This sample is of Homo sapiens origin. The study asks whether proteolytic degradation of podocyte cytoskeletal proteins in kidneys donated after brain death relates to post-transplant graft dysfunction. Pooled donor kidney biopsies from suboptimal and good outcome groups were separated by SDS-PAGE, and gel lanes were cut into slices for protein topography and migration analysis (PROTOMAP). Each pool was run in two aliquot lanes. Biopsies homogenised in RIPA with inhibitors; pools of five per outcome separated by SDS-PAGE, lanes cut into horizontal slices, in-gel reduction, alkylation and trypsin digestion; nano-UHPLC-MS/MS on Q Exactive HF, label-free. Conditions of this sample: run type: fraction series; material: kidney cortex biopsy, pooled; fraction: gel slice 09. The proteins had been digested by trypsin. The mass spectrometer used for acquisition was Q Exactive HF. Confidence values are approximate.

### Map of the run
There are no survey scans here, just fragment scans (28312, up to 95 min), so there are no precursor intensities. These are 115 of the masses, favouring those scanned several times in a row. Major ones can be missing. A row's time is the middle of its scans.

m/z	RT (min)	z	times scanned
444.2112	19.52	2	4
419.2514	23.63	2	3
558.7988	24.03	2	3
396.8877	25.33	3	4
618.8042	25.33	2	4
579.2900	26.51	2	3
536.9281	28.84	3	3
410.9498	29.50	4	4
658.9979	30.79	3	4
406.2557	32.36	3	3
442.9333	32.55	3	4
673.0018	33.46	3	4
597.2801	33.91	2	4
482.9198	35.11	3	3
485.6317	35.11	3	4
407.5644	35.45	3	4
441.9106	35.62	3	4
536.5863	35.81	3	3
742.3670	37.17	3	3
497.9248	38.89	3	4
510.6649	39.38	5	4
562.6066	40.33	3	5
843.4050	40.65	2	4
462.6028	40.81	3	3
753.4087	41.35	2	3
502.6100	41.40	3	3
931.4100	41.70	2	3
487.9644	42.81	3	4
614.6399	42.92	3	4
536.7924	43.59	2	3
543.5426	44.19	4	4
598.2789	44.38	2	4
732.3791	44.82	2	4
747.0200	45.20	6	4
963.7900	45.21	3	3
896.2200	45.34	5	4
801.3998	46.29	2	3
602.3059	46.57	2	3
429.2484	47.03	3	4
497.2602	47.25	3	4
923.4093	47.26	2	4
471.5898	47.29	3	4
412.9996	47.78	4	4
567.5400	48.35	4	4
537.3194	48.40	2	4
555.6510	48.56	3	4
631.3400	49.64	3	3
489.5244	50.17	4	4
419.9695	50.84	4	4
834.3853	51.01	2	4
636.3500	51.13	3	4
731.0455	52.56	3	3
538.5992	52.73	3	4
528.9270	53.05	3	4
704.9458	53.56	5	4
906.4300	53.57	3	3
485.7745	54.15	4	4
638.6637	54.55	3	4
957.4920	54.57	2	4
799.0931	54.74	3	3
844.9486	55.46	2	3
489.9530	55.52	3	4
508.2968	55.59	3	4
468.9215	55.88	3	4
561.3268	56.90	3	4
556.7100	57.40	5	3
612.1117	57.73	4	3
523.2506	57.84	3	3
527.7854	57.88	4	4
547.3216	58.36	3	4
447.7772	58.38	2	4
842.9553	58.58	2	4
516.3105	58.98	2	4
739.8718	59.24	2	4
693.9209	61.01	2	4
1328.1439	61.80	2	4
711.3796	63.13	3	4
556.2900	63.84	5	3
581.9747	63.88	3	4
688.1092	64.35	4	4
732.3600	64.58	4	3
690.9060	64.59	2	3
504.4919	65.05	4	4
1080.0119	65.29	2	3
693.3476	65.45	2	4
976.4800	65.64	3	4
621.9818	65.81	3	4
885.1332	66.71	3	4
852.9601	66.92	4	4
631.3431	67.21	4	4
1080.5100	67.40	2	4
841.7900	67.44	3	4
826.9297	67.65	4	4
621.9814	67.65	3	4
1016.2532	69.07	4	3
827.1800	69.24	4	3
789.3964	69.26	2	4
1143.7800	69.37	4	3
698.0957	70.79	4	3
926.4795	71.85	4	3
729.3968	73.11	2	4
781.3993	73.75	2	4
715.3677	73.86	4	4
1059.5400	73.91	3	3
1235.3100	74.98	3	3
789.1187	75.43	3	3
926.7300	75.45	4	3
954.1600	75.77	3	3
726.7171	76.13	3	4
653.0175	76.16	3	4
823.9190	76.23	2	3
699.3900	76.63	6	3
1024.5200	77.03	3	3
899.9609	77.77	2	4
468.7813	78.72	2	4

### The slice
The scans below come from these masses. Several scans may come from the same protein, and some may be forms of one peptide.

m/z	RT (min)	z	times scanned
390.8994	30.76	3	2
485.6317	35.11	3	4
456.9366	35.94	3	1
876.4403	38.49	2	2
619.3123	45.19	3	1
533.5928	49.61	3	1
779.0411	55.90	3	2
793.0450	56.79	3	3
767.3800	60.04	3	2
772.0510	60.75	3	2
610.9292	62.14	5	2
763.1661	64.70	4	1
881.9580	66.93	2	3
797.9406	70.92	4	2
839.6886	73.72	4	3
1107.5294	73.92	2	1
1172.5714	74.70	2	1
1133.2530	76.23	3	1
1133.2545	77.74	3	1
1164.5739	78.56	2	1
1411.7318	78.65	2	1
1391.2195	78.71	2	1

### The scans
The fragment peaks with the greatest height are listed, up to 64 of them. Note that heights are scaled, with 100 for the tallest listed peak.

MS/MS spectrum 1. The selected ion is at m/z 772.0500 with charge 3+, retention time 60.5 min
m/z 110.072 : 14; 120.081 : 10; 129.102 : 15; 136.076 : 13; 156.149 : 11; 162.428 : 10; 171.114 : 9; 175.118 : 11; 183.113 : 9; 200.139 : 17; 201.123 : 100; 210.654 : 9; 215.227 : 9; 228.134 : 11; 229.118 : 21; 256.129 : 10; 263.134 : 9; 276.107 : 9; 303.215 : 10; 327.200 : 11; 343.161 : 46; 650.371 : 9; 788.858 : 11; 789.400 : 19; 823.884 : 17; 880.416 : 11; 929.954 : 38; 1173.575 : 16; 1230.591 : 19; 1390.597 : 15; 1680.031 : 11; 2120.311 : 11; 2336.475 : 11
Leading candidate: DLGGIVLANAC(cam)GPC(pam)IGQWDRK
Estimated confidence: weak
Peaks accounted for: {"y(2)": 303.215, "y(6)": 789.400, "y(9)": 1173.575, "y(10)": 1230.591, "y(14)++": 823.884, "y(15)++": 880.416, "y(16)++": 929.954, "b(2)": 229.118, "b(4)": 343.161, "y(1)-H2O": 129.102, "a(2)": 201.123, "int LG": 171.114, "int LGG": 228.134, "int GGIV": 327.200}

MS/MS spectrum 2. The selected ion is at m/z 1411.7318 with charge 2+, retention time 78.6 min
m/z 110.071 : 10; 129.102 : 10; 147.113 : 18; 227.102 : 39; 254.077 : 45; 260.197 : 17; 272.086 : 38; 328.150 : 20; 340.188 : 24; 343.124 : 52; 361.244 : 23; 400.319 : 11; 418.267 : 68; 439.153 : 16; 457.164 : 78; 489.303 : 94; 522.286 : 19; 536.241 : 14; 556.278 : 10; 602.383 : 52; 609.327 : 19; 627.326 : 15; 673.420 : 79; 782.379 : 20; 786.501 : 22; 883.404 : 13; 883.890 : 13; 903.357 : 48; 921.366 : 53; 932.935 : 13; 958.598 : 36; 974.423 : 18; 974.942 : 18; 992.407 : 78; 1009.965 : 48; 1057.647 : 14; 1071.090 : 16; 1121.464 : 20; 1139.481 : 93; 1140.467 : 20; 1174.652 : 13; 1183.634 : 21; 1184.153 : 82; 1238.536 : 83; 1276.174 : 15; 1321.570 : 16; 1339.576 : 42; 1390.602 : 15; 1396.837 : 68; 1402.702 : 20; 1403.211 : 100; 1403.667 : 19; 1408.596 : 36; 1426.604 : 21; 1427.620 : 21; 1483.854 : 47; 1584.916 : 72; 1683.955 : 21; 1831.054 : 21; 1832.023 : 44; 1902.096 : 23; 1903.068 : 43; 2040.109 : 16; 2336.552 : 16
Leading candidate: (ac)-NDANPETHAFVTSPEIVTALAIAGTLK
Estimated confidence: strong
Peaks accounted for: {"y(1)": 147.113, "y(2)": 260.197, "y(3)": 361.244, "y(4)": 418.267, "y(5)": 489.303, "y(6)": 602.383, "y(7)": 673.420, "y(8)": 786.501, "y(10)": 958.598, "y(11)": 1057.647, "y(14)": 1396.837, "y(15)": 1483.854, "y(16)": 1584.916, "y(18)": 1831.054, "y(19)": 1902.096, "y(23)++": 1183.634, "y(25)++": 1276.174, "b(2)": 272.086, "b(3)": 343.124, "b(4)": 457.164, "b(8)": 921.366, "b(9)": 992.407, "b(10)": 1139.481, "b(11)": 1238.536, "b(12)": 1339.576, "b(13)": 1426.604, "b(16)++": 883.404, "b(17)++": 932.935, "y(1)-H2O": 129.102, "y(23)-H2O++": 1174.652, "b(2)-H2O": 254.077, "b(4)-H2O": 439.153, "b(8)-H2O": 903.357, "b(10)-H2O": 1121.464, "b(12)-H2O": 1321.570, "b(13)-H2O": 1408.596, "b(18)-NH3++": 974.942, "b(19)-H2O++": 1009.965, "prec-H2O++": 1402.702, "prec-NH3++": 1403.211, "int PE": 227.102, "int PET": 328.150, "int PEI": 340.188, "int PETHA": 536.241, "imm. H": 110.071, "b(13) 13C": 1427.620}

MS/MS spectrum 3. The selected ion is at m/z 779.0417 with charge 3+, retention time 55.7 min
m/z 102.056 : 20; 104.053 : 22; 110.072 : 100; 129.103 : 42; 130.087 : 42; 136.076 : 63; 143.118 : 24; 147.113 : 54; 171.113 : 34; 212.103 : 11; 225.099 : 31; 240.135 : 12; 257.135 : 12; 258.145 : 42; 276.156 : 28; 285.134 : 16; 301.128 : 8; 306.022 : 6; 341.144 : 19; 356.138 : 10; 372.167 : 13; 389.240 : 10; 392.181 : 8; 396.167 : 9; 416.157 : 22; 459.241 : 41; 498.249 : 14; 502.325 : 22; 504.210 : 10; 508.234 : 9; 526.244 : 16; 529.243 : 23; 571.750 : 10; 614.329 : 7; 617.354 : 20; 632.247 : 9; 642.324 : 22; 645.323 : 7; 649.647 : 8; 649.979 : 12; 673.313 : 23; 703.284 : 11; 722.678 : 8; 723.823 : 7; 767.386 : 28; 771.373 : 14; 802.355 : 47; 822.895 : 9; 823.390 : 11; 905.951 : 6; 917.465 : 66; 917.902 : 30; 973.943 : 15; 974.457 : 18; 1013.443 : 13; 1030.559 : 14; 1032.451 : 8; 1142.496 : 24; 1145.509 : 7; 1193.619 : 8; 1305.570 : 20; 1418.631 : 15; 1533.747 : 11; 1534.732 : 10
Leading candidate: VAMSHFEPNEYIHYDLLEK
Estimated confidence: very strong
Peaks accounted for: {"y(1)": 147.113, "y(2)": 276.156, "y(3)": 389.240, "y(4)": 502.325, "y(5)": 617.354, "y(7)": 917.465, "y(7)++": 459.241, "y(8)": 1030.559, "y(9)": 1193.619, "y(12)": 1533.747, "y(12)++": 767.386, "b(2)": 171.113, "b(5)": 526.244, "b(6)": 673.313, "b(7)": 802.355, "b(9)": 1013.443, "b(10)": 1142.496, "b(10)++": 571.750, "b(11)": 1305.570, "b(12)": 1418.631, "b(16)++": 973.943, "y(1)-H2O": 129.103, "y(1)-NH3": 130.087, "y(2)-H2O": 258.145, "y(13)-H2O++": 822.895, "y(13)-NH3++": 823.390, "b(5)-H2O": 508.234, "a(2)": 143.118, "a(5)": 498.249, "a(6)": 645.323, "int PN": 212.103, "int SH": 225.099, "int HF": 285.134, "int HY": 301.128, "int EPN": 341.144, "int MSH": 356.138, "int SHF": 372.167, "int YDL": 392.181, "int HYD": 416.157, "int PNEY": 504.210, "int IHYD": 529.243, "imm. E": 102.056, "imm. M": 104.053, "imm. H": 110.072, "imm. Y": 136.076}

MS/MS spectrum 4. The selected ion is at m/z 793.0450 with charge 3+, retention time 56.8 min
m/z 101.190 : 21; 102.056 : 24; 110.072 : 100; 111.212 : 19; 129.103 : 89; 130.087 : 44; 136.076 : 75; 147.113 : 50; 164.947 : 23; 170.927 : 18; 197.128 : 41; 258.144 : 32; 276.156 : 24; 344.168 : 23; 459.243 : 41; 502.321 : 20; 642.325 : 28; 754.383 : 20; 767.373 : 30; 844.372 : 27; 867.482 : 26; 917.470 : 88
Leading candidate: (+26)-VAM(ox)SHFEPNEYIHYDLLEK
Estimated confidence: weak
Peaks accounted for: {"y(1)": 147.113, "y(2)": 276.156, "y(4)": 502.321, "y(7)": 917.470, "y(7)++": 459.243, "y(12)++": 767.373, "b(2)": 197.128, "b(3)": 344.168, "b(7)": 844.372, "y(1)-H2O": 129.103, "y(1)-NH3": 130.087, "y(2)-H2O": 258.144, "imm. E": 102.056, "imm. H": 110.072, "imm. Y": 136.076}

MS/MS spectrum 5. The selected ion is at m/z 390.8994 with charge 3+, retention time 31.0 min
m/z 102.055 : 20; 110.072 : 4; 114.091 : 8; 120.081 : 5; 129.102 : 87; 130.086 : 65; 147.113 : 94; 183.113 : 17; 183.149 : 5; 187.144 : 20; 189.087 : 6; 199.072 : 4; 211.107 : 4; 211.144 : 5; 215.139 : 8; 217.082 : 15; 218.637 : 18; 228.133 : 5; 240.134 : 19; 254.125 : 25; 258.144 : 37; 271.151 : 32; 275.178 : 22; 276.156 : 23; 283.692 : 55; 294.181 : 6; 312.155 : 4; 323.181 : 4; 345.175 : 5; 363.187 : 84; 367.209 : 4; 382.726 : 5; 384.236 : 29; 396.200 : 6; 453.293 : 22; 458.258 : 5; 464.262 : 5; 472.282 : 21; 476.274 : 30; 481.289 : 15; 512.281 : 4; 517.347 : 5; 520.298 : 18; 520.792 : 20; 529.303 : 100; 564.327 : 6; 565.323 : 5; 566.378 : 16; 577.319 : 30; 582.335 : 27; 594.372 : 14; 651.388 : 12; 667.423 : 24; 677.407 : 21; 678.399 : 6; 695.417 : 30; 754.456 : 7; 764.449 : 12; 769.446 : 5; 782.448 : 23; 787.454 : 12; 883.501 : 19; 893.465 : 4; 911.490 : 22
Leading candidate: LNRPLTLSEK
Estimated confidence: very strong
Peaks accounted for: {"y(1)": 147.113, "y(2)": 276.156, "y(3)": 363.187, "y(4)": 476.274, "y(5)": 577.319, "y(7)": 787.454, "y(8)++": 472.282, "y(9)++": 529.303, "b(2)": 228.133, "b(3)": 384.236, "b(4)": 481.289, "b(5)": 594.372, "b(6)": 695.417, "y(1)-H2O": 129.102, "y(1)-NH3": 130.086, "y(2)-H2O": 258.144, "y(3)-H2O": 345.175, "y(4)-H2O": 458.258, "y(7)-H2O": 769.446, "y(9)-H2O++": 520.298, "y(9)-NH3++": 520.792, "b(2)-NH3": 211.107, "b(3)-NH3": 367.209, "b(4)-NH3": 464.262, "b(6)-H2O": 677.407, "b(6)-NH3": 678.399, "a(4)": 453.293, "a(5)": 566.378, "a(6)": 667.423, "int PL-CO": 183.149, "int LT-CO": 187.144, "int SE-CO": 189.087, "int SE-H2O": 199.072, "int PL": 211.144, "int LT": 215.139, "int SE": 217.082, "int NR": 271.151, "imm. E": 102.055}

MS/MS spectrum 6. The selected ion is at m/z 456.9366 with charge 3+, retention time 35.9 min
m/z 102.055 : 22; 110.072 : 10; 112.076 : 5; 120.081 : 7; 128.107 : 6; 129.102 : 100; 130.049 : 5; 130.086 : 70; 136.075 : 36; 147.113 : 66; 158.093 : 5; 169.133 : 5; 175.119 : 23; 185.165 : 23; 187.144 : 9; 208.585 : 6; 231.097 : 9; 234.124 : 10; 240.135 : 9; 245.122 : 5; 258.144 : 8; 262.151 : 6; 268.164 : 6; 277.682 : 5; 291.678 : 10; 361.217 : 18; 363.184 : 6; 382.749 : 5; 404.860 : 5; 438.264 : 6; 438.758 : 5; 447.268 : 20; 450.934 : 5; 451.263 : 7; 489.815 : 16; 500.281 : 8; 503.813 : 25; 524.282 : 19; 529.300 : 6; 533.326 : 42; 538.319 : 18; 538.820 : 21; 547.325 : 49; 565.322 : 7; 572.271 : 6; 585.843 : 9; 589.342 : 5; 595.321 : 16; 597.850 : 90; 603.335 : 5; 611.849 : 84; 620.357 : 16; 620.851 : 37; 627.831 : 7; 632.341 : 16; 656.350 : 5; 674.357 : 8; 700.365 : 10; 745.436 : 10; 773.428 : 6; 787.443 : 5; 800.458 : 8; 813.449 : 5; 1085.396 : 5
Against scan 5, this peptide measures about 198.11 Da heavier. The peaks in common include scan 5's y(1), y(3), y(7) and y(9)++.
Leading candidate: (ac)-RLNRPLTLSEK
Estimated confidence: strong
Peaks accounted for: {"y(1)": 147.113, "y(3)": 363.184, "y(7)": 787.443, "y(9)++": 529.300, "y(10)++": 585.843, "b(4)++": 291.678, "b(7)++": 447.268, "b(8)++": 503.813, "b(9)++": 547.325, "b(10)++": 611.849, "y(1)-H2O": 129.102, "y(1)-NH3": 130.086, "y(2)-H2O": 258.144, "b(4)-NH3": 565.322, "b(7)-H2O++": 438.264, "b(7)-NH3++": 438.758, "b(9)-H2O++": 538.319, "b(9)-NH3++": 538.820, "b(10)-NH3++": 603.335, "prec-H2O+++": 450.934, "prec-NH3+++": 451.263, "imm. E": 102.055}

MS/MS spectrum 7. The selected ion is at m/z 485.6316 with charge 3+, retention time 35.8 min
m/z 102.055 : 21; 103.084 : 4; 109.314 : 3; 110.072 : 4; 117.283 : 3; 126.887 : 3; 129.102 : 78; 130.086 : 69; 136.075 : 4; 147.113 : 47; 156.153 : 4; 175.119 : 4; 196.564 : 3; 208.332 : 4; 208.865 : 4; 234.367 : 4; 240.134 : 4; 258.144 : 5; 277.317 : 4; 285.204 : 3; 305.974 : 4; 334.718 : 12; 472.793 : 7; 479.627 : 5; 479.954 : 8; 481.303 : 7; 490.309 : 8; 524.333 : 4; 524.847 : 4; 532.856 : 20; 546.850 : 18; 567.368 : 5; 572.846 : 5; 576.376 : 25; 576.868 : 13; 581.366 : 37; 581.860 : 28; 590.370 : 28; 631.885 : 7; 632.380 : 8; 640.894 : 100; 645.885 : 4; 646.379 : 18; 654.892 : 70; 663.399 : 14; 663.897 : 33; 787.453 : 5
Relative to scan 6, the neutral mass is about 86.09 Da heavier. Recurring here: scan 6's y(1) and y(7). Shifted by that mass, divided by the ion's charge: that scan's b(4)++ to 334.718 (b(5)++ here), b(7)++ to 490.309 (b(8)++ here), b(8)++ to 546.850 (b(9)++ here), b(9)++ to 590.370 (b(10)++ here), b(10)++ to 654.892 (b(11)++ here).
Leading candidate: KRLNRPLTLSEK
Estimated confidence: very strong
Peaks accounted for: {"y(1)": 147.113, "y(7)": 787.453, "y(11)++": 663.897, "b(2)": 285.204, "b(5)++": 334.718, "b(8)++": 490.309, "b(9)++": 546.850, "b(10)++": 590.370, "b(11)++": 654.892, "y(1)-H2O": 129.102, "y(1)-NH3": 130.086, "y(2)-H2O": 258.144, "b(8)-H2O++": 481.303, "b(10)-H2O++": 581.366, "b(10)-NH3++": 581.860, "b(11)-H2O++": 645.885, "b(11)-NH3++": 646.379, "prec-H2O+++": 479.627, "prec-NH3+++": 479.954, "imm. E": 102.055}

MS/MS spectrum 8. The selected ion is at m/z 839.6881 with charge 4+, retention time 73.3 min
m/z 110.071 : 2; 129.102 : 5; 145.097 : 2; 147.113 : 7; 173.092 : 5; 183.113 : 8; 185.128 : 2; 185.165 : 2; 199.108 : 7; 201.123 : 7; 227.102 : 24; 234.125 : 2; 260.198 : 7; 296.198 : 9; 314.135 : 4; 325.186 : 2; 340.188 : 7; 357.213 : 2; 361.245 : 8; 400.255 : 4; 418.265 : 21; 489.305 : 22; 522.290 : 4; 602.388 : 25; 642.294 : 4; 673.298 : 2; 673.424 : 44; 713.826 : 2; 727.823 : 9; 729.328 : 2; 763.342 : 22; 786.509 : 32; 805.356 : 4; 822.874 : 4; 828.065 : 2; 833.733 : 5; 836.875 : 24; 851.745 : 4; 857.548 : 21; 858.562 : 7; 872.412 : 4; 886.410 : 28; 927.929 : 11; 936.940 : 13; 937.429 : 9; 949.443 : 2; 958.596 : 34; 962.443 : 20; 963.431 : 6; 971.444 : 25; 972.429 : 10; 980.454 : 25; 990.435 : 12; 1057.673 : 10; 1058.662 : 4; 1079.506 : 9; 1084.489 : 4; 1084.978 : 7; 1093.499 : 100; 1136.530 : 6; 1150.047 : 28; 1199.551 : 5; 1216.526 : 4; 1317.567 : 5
Relative to scan 2, the neutral mass is about 533.27 Da heavier. The peaks in common include scan 2's y(2), y(3), y(4), y(5), y(6), y(7), y(8) and y(10). Shifted by that mass, divided by the ion's charge: scan 2's b(2) to 805.356 (b(7) here), b(4) to 990.435 (b(9) here), b(16)++ to 1150.047 (b(21)++ here).
Leading candidate: NFTGRNDANPETHAFVTSPEIVTALAIAGTLK
Estimated confidence: very strong
Peaks accounted for: {"y(1)": 147.113, "y(2)": 260.198, "y(3)": 361.245, "y(4)": 418.265, "y(5)": 489.305, "y(6)": 602.388, "y(7)": 673.424, "y(8)": 786.509, "y(9)": 857.548, "y(10)": 958.596, "y(11)": 1057.673, "b(7)": 805.356, "b(9)": 990.435, "b(11)": 1216.526, "b(12)": 1317.567, "b(13)++": 727.823, "b(14)++": 763.342, "b(15)++": 836.875, "b(16)++": 886.410, "b(17)++": 936.940, "b(18)++": 980.454, "b(20)++": 1093.499, "b(20)+++": 729.328, "b(21)++": 1150.047, "b(23)+++": 833.733, "y(1)-H2O": 129.102, "y(4)-H2O": 400.255, "y(4)-NH3++": 201.123, "b(6)-NH3": 673.298, "b(9)-H2O": 972.429, "b(17)-H2O++": 927.929, "b(18)-H2O++": 971.444, "b(20)-H2O++": 1084.489, "b(20)-NH3++": 1084.978, "a(2)": 234.125, "a(9)": 962.443, "int TA-CO": 145.097, "int TA": 173.092, "int AL": 185.128, "int PE-CO": 199.108, "int PE": 227.102, "int SPE": 314.135, "int PEI": 340.188, "int TALA": 357.213, "imm. H": 110.071}

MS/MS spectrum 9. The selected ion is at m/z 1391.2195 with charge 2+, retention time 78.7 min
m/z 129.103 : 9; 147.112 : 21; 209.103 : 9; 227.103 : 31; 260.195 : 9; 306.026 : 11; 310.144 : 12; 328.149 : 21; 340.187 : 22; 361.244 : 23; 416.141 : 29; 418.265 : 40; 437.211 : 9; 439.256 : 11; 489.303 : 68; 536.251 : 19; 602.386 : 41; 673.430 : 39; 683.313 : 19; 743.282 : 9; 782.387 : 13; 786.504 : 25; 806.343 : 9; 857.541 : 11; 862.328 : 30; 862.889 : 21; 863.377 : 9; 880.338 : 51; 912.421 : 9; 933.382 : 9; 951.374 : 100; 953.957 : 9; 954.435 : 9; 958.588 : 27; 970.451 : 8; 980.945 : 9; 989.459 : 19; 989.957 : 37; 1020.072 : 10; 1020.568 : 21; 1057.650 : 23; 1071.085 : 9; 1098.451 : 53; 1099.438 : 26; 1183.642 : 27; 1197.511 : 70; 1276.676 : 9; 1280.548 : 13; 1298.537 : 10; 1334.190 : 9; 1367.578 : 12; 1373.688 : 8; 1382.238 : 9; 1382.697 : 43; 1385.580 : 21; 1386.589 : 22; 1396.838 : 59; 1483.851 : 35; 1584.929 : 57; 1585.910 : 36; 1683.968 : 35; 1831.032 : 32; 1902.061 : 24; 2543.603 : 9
Compared with scan 2, the neutral mass is about 41.02 Da lighter. The peaks in common include scan 2's y(10), y(11), y(14), y(15), y(16), y(18), y(19) and y(23)++. Moved by the same mass: that scan's b(4) to 416.141, b(8) to 880.338, b(9) to 951.374, b(10) to 1098.451, b(11) to 1197.511.
Leading candidate: NDAN(deam)PETHAFVTSPEIVTALAIAGTLK
Estimated confidence: weak
Alternative assignments: N(deam)DANPETHAFVTSPEIVTALAIAGTLK (weak)
Peaks accounted for (best match): {"y(1)": 147.112, "y(2)": 260.195, "y(3)": 361.244, "y(4)": 418.265, "y(5)": 489.303, "y(6)": 602.386, "y(7)": 673.430, "y(8)": 786.504, "y(9)": 857.541, "y(10)": 958.588, "y(11)": 1057.650, "y(14)": 1396.838, "y(15)": 1483.851, "y(16)": 1584.929, "y(17)": 1683.968, "y(18)": 1831.032, "y(19)": 1902.061, "y(20)++": 1020.072, "y(23)++": 1183.642, "y(25)++": 1276.676, "y(26)++": 1334.190, "b(4)": 416.141, "b(7)": 743.282, "b(8)": 880.338, "b(9)": 951.374, "b(10)": 1098.451, "b(11)": 1197.511, "b(12)": 1298.537, "b(13)": 1385.580, "b(15)++": 806.343, "b(16)++": 862.889, "b(17)++": 912.421, "y(1)-H2O": 129.103, "b(8)-H2O": 862.328, "b(12)-H2O": 1280.548, "b(13)-H2O": 1367.578, "b(18)-H2O++": 953.957, "b(18)-NH3++": 954.435, "b(19)-H2O++": 989.459, "b(19)-NH3++": 989.957, "prec-NH3++": 1382.697, "int HA": 209.103, "int PE": 227.103, "int PET": 328.149, "int PEI": 340.187, "int PEIV": 439.256, "int PETHAF": 683.313, "y(20)++ 13C": 1020.568, "b(13) 13C": 1386.589}

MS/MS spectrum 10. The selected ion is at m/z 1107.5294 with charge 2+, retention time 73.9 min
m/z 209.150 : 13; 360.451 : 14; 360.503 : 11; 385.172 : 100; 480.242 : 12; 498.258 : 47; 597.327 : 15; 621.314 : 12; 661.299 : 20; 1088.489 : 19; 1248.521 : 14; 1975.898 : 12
Leading candidate: (ac)-DLGGIVLANAC(cam)GPC(cam)IGQWDR
Estimated confidence: weak
Peaks accounted for: {"y(5)": 661.299, "y(9)": 1088.489, "y(10)": 1248.521, "b(4)": 385.172, "b(5)": 498.258, "b(6)": 597.327, "b(5)-H2O": 480.242}

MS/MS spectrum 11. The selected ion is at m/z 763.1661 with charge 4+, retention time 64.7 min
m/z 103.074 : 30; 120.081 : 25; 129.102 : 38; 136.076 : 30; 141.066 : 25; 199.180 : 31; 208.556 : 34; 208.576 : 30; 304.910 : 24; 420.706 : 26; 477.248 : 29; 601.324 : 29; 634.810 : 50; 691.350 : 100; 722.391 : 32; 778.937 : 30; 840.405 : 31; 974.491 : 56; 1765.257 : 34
Leading candidate: FRGHLDNISNNLLIGAINIENGKANSVR
Estimated confidence: weak
Peaks accounted for: {"y(9)": 974.491, "y(11)++": 601.324, "b(7)": 840.405, "b(7)++": 420.706, "b(8)++": 477.248, "b(11)++": 634.810, "b(12)++": 691.350, "imm. F": 120.081}

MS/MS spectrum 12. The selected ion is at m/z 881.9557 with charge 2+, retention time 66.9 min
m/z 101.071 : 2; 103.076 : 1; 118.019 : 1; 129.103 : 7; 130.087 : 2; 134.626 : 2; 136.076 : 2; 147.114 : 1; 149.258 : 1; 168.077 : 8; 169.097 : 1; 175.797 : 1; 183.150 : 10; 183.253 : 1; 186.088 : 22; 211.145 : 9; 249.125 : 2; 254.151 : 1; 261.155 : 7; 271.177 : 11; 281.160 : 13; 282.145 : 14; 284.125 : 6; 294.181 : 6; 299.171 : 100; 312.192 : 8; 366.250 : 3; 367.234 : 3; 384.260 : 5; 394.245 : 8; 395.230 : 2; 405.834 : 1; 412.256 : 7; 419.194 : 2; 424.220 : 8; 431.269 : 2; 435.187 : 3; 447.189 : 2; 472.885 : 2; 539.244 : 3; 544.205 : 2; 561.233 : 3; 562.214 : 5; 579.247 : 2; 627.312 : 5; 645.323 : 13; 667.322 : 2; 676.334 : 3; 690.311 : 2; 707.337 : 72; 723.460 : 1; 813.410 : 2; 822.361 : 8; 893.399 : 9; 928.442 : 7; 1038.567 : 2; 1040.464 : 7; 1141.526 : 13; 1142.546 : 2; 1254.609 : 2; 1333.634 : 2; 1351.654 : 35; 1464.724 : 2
Leading candidate: QGLLPLTFADPADYNK
Estimated confidence: very strong
Peaks accounted for: {"y(1)": 147.114, "y(2)": 261.155, "y(3)": 424.220, "y(4)": 539.244, "y(6)": 707.337, "y(7)": 822.361, "y(8)": 893.399, "y(9)": 1040.464, "y(10)": 1141.526, "y(11)": 1254.609, "y(12)": 1351.654, "y(12)++": 676.334, "y(13)": 1464.724, "b(2)": 186.088, "b(3)": 299.171, "b(4)": 412.256, "y(1)-H2O": 129.103, "y(1)-NH3": 130.087, "y(6)-NH3": 690.311, "y(12)-H2O": 1333.634, "y(12)-H2O++": 667.322, "b(2)-H2O": 168.077, "b(3)-H2O": 281.160, "b(3)-NH3": 282.145, "b(4)-H2O": 394.245, "b(4)-NH3": 395.230, "b(10)-H2O": 1038.567, "a(1)": 101.071, "a(3)": 271.177, "a(4)": 384.260, "int PA": 169.097, "int LP-CO": 183.150, "int LP": 211.145, "int TF": 249.125, "int ADP": 284.125, "int PLT-H2O": 294.181, "int PLT": 312.192, "int TFAD": 435.187, "int PADY": 447.189, "int PADYN": 561.233, "int PLTFAD": 645.323, "imm. Y": 136.076}

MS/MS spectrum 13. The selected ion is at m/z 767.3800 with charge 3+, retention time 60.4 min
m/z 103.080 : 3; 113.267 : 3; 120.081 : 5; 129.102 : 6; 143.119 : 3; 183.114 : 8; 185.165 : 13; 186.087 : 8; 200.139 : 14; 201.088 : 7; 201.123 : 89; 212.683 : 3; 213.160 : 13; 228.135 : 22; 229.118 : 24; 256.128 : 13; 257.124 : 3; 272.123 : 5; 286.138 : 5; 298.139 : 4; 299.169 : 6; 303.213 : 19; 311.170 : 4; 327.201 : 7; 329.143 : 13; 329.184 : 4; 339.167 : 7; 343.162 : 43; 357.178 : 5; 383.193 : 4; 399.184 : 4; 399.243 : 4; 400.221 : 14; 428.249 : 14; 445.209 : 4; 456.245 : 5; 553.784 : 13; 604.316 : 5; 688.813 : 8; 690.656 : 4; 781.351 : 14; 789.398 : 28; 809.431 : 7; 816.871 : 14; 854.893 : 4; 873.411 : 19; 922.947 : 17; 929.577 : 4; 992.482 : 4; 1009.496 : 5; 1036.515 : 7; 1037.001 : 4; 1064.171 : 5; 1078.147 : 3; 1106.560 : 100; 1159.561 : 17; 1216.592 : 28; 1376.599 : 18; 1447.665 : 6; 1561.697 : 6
Leading candidate: DLGGIVLANAC(cam)GPC(cam)IGQWDRK
Estimated confidence: very strong
Peaks accounted for: {"y(2)": 303.213, "y(4)": 604.316, "y(6)": 789.398, "y(9)": 1159.561, "y(10)": 1216.592, "y(11)++": 688.813, "y(12)": 1447.665, "y(13)": 1561.697, "y(13)++": 781.351, "y(14)++": 816.871, "y(15)++": 873.411, "y(16)++": 922.947, "y(19)++": 1036.515, "b(2)": 229.118, "b(3)": 286.138, "b(4)": 343.162, "b(5)": 456.245, "y(1)-H2O": 129.102, "a(2)": 201.123, "a(5)": 428.249, "int IV-CO": 185.165, "int AN": 186.087, "int IV": 213.160, "int LGG": 228.135, "int ANA": 257.124, "int LAN": 299.169, "int GGIV": 327.201}

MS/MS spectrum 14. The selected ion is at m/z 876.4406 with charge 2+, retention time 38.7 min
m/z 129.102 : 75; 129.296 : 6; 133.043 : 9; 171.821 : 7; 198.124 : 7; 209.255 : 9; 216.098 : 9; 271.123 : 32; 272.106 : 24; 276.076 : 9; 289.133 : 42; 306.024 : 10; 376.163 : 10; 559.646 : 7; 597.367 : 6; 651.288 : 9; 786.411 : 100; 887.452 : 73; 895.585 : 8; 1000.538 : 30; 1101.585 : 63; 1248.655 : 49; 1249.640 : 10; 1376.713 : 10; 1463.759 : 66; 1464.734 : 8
Leading candidate: C(cam)KSQFTITPGSEQIR
Estimated confidence: very strong
Peaks accounted for: {"y(7)": 786.411, "y(8)": 887.452, "y(9)": 1000.538, "y(10)": 1101.585, "y(11)": 1248.655, "y(12)": 1376.713, "y(13)": 1463.759, "b(2)": 289.133, "b(3)": 376.163, "b(5)": 651.288, "b(2)-H2O": 271.123, "b(2)-NH3": 272.106, "a(1)": 133.043, "int SQ": 216.098}

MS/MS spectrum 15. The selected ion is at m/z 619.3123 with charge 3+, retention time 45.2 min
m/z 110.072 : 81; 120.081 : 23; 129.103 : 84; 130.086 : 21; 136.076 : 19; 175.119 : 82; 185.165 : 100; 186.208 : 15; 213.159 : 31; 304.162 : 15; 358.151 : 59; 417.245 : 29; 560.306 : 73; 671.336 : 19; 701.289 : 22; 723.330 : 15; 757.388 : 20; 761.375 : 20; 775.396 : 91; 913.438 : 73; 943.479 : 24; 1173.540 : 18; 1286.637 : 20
Leading candidate: IVYGHLDDPASQE(me)IER
Estimated confidence: strong
Peaks accounted for: {"y(1)": 175.119, "y(2)": 304.162, "y(3)": 417.245, "y(4)": 560.306, "y(6)": 775.396, "y(8)": 943.479, "y(10)": 1173.540, "y(11)": 1286.637, "b(2)": 213.159, "b(8)": 913.438, "y(5)-NH3": 671.336, "y(6)-H2O": 757.388, "a(2)": 185.165, "int YGH": 358.151, "imm. H": 110.072, "imm. Y": 136.076}

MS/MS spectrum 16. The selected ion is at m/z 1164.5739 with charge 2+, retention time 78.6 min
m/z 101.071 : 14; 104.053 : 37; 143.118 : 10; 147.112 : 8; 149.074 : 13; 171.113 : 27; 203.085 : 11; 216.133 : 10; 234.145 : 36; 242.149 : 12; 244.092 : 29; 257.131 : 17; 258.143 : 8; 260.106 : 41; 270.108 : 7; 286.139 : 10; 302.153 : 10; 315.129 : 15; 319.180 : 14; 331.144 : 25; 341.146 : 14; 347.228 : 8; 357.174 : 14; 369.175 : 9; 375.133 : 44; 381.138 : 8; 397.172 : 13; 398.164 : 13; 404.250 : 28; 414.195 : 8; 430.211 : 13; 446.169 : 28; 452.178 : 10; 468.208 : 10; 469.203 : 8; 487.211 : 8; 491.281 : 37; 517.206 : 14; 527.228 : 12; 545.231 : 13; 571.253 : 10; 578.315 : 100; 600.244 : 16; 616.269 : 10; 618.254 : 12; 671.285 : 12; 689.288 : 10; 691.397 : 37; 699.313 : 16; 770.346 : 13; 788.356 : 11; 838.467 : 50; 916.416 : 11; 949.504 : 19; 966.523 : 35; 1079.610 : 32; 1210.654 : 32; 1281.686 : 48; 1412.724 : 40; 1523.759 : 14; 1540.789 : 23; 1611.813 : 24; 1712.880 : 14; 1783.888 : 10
Leading candidate: VAMQDATAQMAMLQFISSGLSK
Estimated confidence: very strong
Peaks accounted for: {"y(1)": 147.112, "y(2)": 234.145, "y(3)": 347.228, "y(4)": 404.250, "y(5)": 491.281, "y(6)": 578.315, "y(7)": 691.397, "y(8)": 838.467, "y(9)": 966.523, "y(10)": 1079.610, "y(11)": 1210.654, "y(12)": 1281.686, "y(13)": 1412.724, "y(14)": 1540.789, "y(15)": 1611.813, "y(16)": 1712.880, "y(17)": 1783.888, "b(2)": 171.113, "b(3)": 302.153, "b(4)": 430.211, "b(5)": 545.231, "b(6)": 616.269, "b(8)": 788.356, "b(9)": 916.416, "y(2)-H2O": 216.133, "y(9)-NH3": 949.504, "y(14)-NH3": 1523.759, "b(5)-H2O": 527.228, "b(7)-H2O": 699.313, "b(8)-H2O": 770.346, "a(2)": 143.118, "int AM": 203.085, "int LQ": 242.149, "int QD": 244.092, "int SGL": 258.143, "int MQ": 260.106, "int QDA": 315.129, "int AMQ": 331.144, "int MQD": 375.133, "int AMQD": 446.169, "imm. Q": 101.071, "imm. M": 104.053}

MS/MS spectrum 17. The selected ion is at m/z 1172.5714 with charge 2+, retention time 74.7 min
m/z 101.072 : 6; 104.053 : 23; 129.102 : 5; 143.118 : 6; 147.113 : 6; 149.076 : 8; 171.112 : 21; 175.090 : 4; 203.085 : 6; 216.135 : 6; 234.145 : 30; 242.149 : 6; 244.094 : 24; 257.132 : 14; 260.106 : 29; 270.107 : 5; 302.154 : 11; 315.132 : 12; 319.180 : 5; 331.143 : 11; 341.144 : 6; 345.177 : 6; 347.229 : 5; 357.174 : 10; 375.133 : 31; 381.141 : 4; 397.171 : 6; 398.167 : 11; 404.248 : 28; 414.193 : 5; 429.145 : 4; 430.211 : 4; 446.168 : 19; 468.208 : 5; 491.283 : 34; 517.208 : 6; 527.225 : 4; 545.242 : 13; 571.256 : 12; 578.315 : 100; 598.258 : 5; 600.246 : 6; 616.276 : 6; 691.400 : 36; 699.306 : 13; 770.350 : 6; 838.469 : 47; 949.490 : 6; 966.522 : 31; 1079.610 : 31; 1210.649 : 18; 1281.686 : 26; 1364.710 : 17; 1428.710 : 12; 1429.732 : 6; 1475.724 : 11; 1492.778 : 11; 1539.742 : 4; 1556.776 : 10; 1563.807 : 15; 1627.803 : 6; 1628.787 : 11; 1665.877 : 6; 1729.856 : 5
Relative to scan 16, this peptide measures about 15.99 Da heavier. Recurring here: scan 16's y(5), y(6), y(7), y(8), y(9), y(10), y(11) and y(12). Shifted by that mass: scan 16's y(13) to 1428.710, y(14) to 1556.776, y(15) to 1627.803.
Leading candidate: VAMQDATAQM(ox)AMLQFISSGLSK
Estimated confidence: very strong
Peaks accounted for: {"y(1)": 147.113, "y(2)": 234.145, "y(3)": 347.229, "y(4)": 404.248, "y(5)": 491.283, "y(6)": 578.315, "y(7)": 691.400, "y(8)": 838.469, "y(9)": 966.522, "y(10)": 1079.610, "y(11)": 1210.649, "y(12)": 1281.686, "y(13)": 1428.710, "y(14)": 1556.776, "y(15)": 1627.803, "b(2)": 171.112, "b(3)": 302.154, "b(4)": 430.211, "b(5)": 545.242, "b(6)": 616.276, "y(1)-H2O": 129.102, "y(2)-H2O": 216.135, "y(9)-NH3": 949.490, "y(14)-CH4SO": 1492.778, "y(14)-NH3": 1539.742, "b(5)-H2O": 527.225, "b(6)-H2O": 598.258, "b(7)-H2O": 699.306, "b(8)-H2O": 770.350, "a(2)": 143.118, "int AM-CO": 175.090, "int AM": 203.085, "int LQ": 242.149, "int QD": 244.094, "int MQ": 260.106, "int QDA": 315.132, "int AMQ": 331.143, "int ISSG": 345.177, "int MQD": 375.133, "int AMQD": 446.168, "imm. Q": 101.072, "imm. M": 104.053}

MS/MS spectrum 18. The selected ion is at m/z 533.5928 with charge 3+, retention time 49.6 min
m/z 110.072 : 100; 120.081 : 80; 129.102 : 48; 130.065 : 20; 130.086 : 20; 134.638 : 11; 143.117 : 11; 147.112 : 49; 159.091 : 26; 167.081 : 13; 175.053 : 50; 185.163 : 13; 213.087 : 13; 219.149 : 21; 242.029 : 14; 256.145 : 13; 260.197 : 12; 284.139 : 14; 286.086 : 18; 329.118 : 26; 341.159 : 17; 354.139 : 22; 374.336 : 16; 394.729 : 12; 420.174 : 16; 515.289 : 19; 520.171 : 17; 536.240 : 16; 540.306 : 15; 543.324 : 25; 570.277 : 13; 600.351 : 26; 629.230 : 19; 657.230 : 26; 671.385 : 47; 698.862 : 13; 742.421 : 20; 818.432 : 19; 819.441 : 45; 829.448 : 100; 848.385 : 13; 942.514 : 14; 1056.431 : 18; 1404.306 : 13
Leading candidate: (ac)-C(cam)TTDHISAAGPWLK
Estimated confidence: strong
Peaks accounted for: {"y(1)": 147.112, "y(2)": 260.197, "y(4)": 543.324, "y(5)": 600.351, "y(6)": 671.385, "y(7)": 742.421, "y(8)": 829.448, "y(10)++": 540.306, "y(13)++": 698.862, "b(4)": 520.171, "b(5)": 657.230, "b(5)++": 329.118, "b(10)": 1056.431, "y(1)-H2O": 129.102, "y(1)-NH3": 130.086, "b(2)-H2O": 286.086, "b(7)-H2O++": 420.174, "a(1)": 175.053, "a(5)": 629.230, "int PW-CO": 256.145, "int PW": 284.139, "int GPW": 341.159, "int TDH": 354.139, "imm. H": 110.072, "imm. W": 159.091}

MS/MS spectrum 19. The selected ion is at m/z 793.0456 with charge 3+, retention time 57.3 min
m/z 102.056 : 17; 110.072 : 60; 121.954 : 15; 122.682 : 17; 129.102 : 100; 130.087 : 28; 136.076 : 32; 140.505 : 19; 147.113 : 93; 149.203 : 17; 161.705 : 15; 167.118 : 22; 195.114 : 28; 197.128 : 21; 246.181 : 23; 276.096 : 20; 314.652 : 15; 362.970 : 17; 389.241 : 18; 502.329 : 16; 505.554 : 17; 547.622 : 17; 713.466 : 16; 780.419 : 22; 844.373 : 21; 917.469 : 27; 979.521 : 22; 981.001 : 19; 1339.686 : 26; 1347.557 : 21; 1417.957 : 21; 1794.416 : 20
Leading candidate: (+26)-VAM(ox)SHFEPNEYIHYDLLEK
Estimated confidence: very weak
Peaks accounted for: {"y(1)": 147.113, "y(3)": 389.241, "y(4)": 502.329, "y(6)": 780.419, "y(7)": 917.469, "b(2)": 197.128, "b(7)": 844.373, "b(11)": 1347.557, "y(1)-H2O": 129.102, "y(1)-NH3": 130.087, "imm. E": 102.056, "imm. H": 110.072, "imm. Y": 136.076}

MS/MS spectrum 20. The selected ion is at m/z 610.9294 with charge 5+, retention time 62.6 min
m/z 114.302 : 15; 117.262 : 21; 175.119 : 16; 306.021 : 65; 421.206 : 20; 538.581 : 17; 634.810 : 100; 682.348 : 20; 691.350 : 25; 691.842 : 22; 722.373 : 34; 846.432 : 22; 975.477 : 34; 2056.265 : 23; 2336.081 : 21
Leading candidate: FRGHLDNISNNLLIGAINIEN(deam)GKANSVR
Estimated confidence: weak
Alternative assignments: FRGHLDNISNNLLIGAINIENGKAN(deam)SVR (very weak)
Peaks accounted for (best match): {"y(1)": 175.119, "y(8)": 846.432, "y(9)": 975.477, "y(14)++": 722.373, "b(11)++": 634.810, "b(12)++": 691.350, "b(12)-H2O++": 682.348}

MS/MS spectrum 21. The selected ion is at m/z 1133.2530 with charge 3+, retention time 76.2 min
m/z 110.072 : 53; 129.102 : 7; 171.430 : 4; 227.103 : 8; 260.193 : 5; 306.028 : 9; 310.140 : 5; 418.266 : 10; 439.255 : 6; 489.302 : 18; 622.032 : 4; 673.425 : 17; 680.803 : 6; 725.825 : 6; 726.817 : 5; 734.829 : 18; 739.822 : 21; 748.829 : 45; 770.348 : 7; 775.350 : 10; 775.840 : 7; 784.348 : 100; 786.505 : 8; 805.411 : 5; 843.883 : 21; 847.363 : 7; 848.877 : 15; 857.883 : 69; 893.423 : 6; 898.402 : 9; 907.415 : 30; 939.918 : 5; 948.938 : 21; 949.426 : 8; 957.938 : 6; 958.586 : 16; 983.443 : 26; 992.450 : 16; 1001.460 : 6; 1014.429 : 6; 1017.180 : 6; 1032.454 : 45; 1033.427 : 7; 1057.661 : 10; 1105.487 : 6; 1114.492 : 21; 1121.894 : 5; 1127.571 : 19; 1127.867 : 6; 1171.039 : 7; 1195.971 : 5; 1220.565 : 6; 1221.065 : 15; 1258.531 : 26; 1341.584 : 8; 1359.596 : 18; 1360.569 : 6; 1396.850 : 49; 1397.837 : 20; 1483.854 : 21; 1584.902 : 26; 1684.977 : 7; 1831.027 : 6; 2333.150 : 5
Leading candidate: (ac)-NFTGRNDANPETHAFVTSPEIVTALAIAGTLK
Estimated confidence: very weak
Peaks accounted for: {"y(2)": 260.193, "y(4)": 418.266, "y(5)": 489.302, "y(7)": 673.425, "y(8)": 786.505, "y(10)": 958.586, "y(11)": 1057.661, "y(14)": 1396.850, "y(15)": 1483.854, "y(16)": 1584.902, "y(18)": 1831.027, "b(7)": 847.363, "b(9)": 1032.454, "b(11)": 1258.531, "b(12)": 1359.596, "b(13)++": 748.829, "b(14)++": 784.348, "b(15)++": 857.883, "b(16)++": 907.415, "b(17)++": 957.938, "b(18)++": 1001.460, "b(20)++": 1114.492, "b(21)++": 1171.039, "b(22)++": 1220.565, "y(1)-H2O": 129.102, "b(9)-H2O": 1014.429, "b(12)-H2O": 1341.584, "b(13)-H2O++": 739.822, "b(14)-H2O++": 775.350, "b(14)-NH3++": 775.840, "b(15)-H2O++": 848.877, "b(16)-H2O++": 898.402, "b(17)-H2O++": 948.938, "b(17)-NH3++": 949.426, "b(18)-H2O++": 992.450, "b(20)-H2O++": 1105.487, "prec-NH3+++": 1127.571, "int PE": 227.103, "int PEIV": 439.255, "imm. H": 110.072, "b(22)++ 13C": 1221.065}

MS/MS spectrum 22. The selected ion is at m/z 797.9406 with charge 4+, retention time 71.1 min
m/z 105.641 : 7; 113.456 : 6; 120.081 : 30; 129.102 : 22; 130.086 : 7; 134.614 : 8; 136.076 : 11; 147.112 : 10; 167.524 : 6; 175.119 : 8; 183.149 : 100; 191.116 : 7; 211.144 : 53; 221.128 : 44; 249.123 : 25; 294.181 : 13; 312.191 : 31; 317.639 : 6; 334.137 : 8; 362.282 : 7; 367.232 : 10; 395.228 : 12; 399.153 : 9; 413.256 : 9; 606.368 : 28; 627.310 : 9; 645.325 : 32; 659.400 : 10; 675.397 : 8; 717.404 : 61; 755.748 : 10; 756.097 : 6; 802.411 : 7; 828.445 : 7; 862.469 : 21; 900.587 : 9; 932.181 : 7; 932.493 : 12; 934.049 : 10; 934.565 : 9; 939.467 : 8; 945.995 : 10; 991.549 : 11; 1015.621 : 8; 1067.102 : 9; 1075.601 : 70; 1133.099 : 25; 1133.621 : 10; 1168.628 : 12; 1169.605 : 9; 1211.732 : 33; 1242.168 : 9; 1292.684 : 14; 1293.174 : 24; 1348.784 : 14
Leading candidate: (pyro)-QGLLPLTFADPADYNKIHPVDKLTIQGLK
Estimated confidence: very strong
Peaks accounted for: {"y(1)": 147.112, "y(6)": 659.400, "y(8)": 900.587, "y(9)": 1015.621, "y(11)": 1211.732, "y(11)++": 606.368, "y(12)": 1348.784, "y(16)++": 934.049, "y(17)++": 991.549, "y(19)++": 1075.601, "y(19)+++": 717.404, "y(20)++": 1133.099, "y(20)+++": 755.748, "y(21)++": 1168.628, "y(22)++": 1242.168, "y(22)+++": 828.445, "y(23)++": 1292.684, "y(25)+++": 932.181, "b(4)": 395.228, "y(1)-H2O": 129.102, "y(1)-NH3": 130.086, "y(19)-NH3++": 1067.102, "a(4)": 367.232, "int LP-CO": 183.149, "int LP": 211.144, "int TF-CO": 221.128, "int TF": 249.123, "int PLT-H2O": 294.181, "int PLT": 312.191, "int FAD": 334.137, "int DPAD": 399.153, "int PLTFAD": 645.325, "imm. F": 120.081, "imm. Y": 136.076}

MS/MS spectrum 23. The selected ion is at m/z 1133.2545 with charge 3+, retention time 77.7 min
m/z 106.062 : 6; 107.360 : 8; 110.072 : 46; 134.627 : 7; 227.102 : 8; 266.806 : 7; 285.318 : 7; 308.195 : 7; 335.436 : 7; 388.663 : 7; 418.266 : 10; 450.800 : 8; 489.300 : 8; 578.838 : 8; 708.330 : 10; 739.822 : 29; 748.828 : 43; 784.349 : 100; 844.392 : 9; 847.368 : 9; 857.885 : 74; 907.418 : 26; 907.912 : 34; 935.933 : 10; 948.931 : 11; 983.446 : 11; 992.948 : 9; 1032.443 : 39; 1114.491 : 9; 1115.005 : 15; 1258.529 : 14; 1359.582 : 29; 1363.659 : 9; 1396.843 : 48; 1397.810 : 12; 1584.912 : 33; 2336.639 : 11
Leading candidate: (ac)-NFTGRNDANPETHAFVTSPEIVTALAIAGTLK
Estimated confidence: very weak
Peaks accounted for: {"y(4)": 418.266, "y(5)": 489.300, "y(14)": 1396.843, "y(16)": 1584.912, "b(7)": 847.368, "b(9)": 1032.443, "b(11)": 1258.529, "b(12)": 1359.582, "b(13)++": 748.828, "b(14)++": 784.349, "b(15)++": 857.885, "b(16)++": 907.418, "b(20)++": 1114.491, "b(13)-H2O++": 739.822, "b(17)-H2O++": 948.931, "b(18)-NH3++": 992.948, "int PE": 227.102, "imm. H": 110.072, "b(16)++ 13C": 907.912}

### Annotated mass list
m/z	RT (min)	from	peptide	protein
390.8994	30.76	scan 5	LNRPLTLSEK	ACO2
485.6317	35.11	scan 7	KRLNRPLTLSEK	ACO2
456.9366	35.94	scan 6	(ac)-RLNRPLTLSEK	ACO2
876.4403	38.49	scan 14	C(cam)KSQFTITPGSEQIR	ACO2
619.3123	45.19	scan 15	IVYGHLDDPASQE(me)IER	ACO2
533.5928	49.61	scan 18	(ac)-C(cam)TTDHISAAGPWLK	ACO2
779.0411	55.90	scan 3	VAMSHFEPNEYIHYDLLEK	ACO2
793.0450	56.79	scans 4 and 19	(+26)-VAM(ox)SHFEPNEYIHYDLLEK (only a guess)	ACO2, if the peptide is right
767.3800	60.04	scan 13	DLGGIVLANAC(cam)GPC(cam)IGQWDRK	ACO2
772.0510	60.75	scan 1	DLGGIVLANAC(cam)GPC(pam)IGQWDRK (only a guess)	ACO2, if the peptide is right
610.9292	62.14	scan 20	FRGHLDNISNNLLIGAINIEN(deam)GKANSVR (only a guess)	ACO2, if the peptide is right
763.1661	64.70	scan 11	FRGHLDNISNNLLIGAINIENGKANSVR (uncertain)	ACO2, if the peptide is right
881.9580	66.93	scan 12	QGLLPLTFADPADYNK	ACO2
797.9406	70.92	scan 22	(pyro)-QGLLPLTFADPADYNKIHPVDKLTIQGLK	ACO2
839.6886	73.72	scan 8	NFTGRNDANPETHAFVTSPEIVTALAIAGTLK	ACO2
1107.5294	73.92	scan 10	(ac)-DLGGIVLANAC(cam)GPC(cam)IGQWDR (only a guess)	ACO2, if the peptide is right
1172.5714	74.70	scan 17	VAMQDATAQM(ox)AMLQFISSGLSK	ACO2
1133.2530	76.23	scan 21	(ac)-NFTGRNDANPETHAFVTSPEIVTALAIAGTLK (only a guess)	ACO2, if the peptide is right
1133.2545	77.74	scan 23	(ac)-NFTGRNDANPETHAFVTSPEIVTALAIAGTLK (only a guess)	ACO2, if the peptide is right
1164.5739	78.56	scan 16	VAMQDATAQMAMLQFISSGLSK	ACO2
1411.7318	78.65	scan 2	(ac)-NDANPETHAFVTSPEIVTALAIAGTLK	ACO2
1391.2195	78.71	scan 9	NDAN(deam)PETHAFVTSPEIVTALAIAGTLK (site uncertain)	ACO2

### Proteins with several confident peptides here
- Scans 2, 3, 5, 6, 7, 8, 9, 12, 13, 14, 15, 16, 17, 18 and 22: 13 peptides of Aconitate hydratase, mitochondrial (ACO2, Q99798). These scans cover residues 32-50, 57-84, 96-117, 410-424, 438-458, 475-506, 592-605 and 702-730 of its 780 residues. Scans 1, 4, 10, 11, 19, 20, 21 and 23 may belong here too.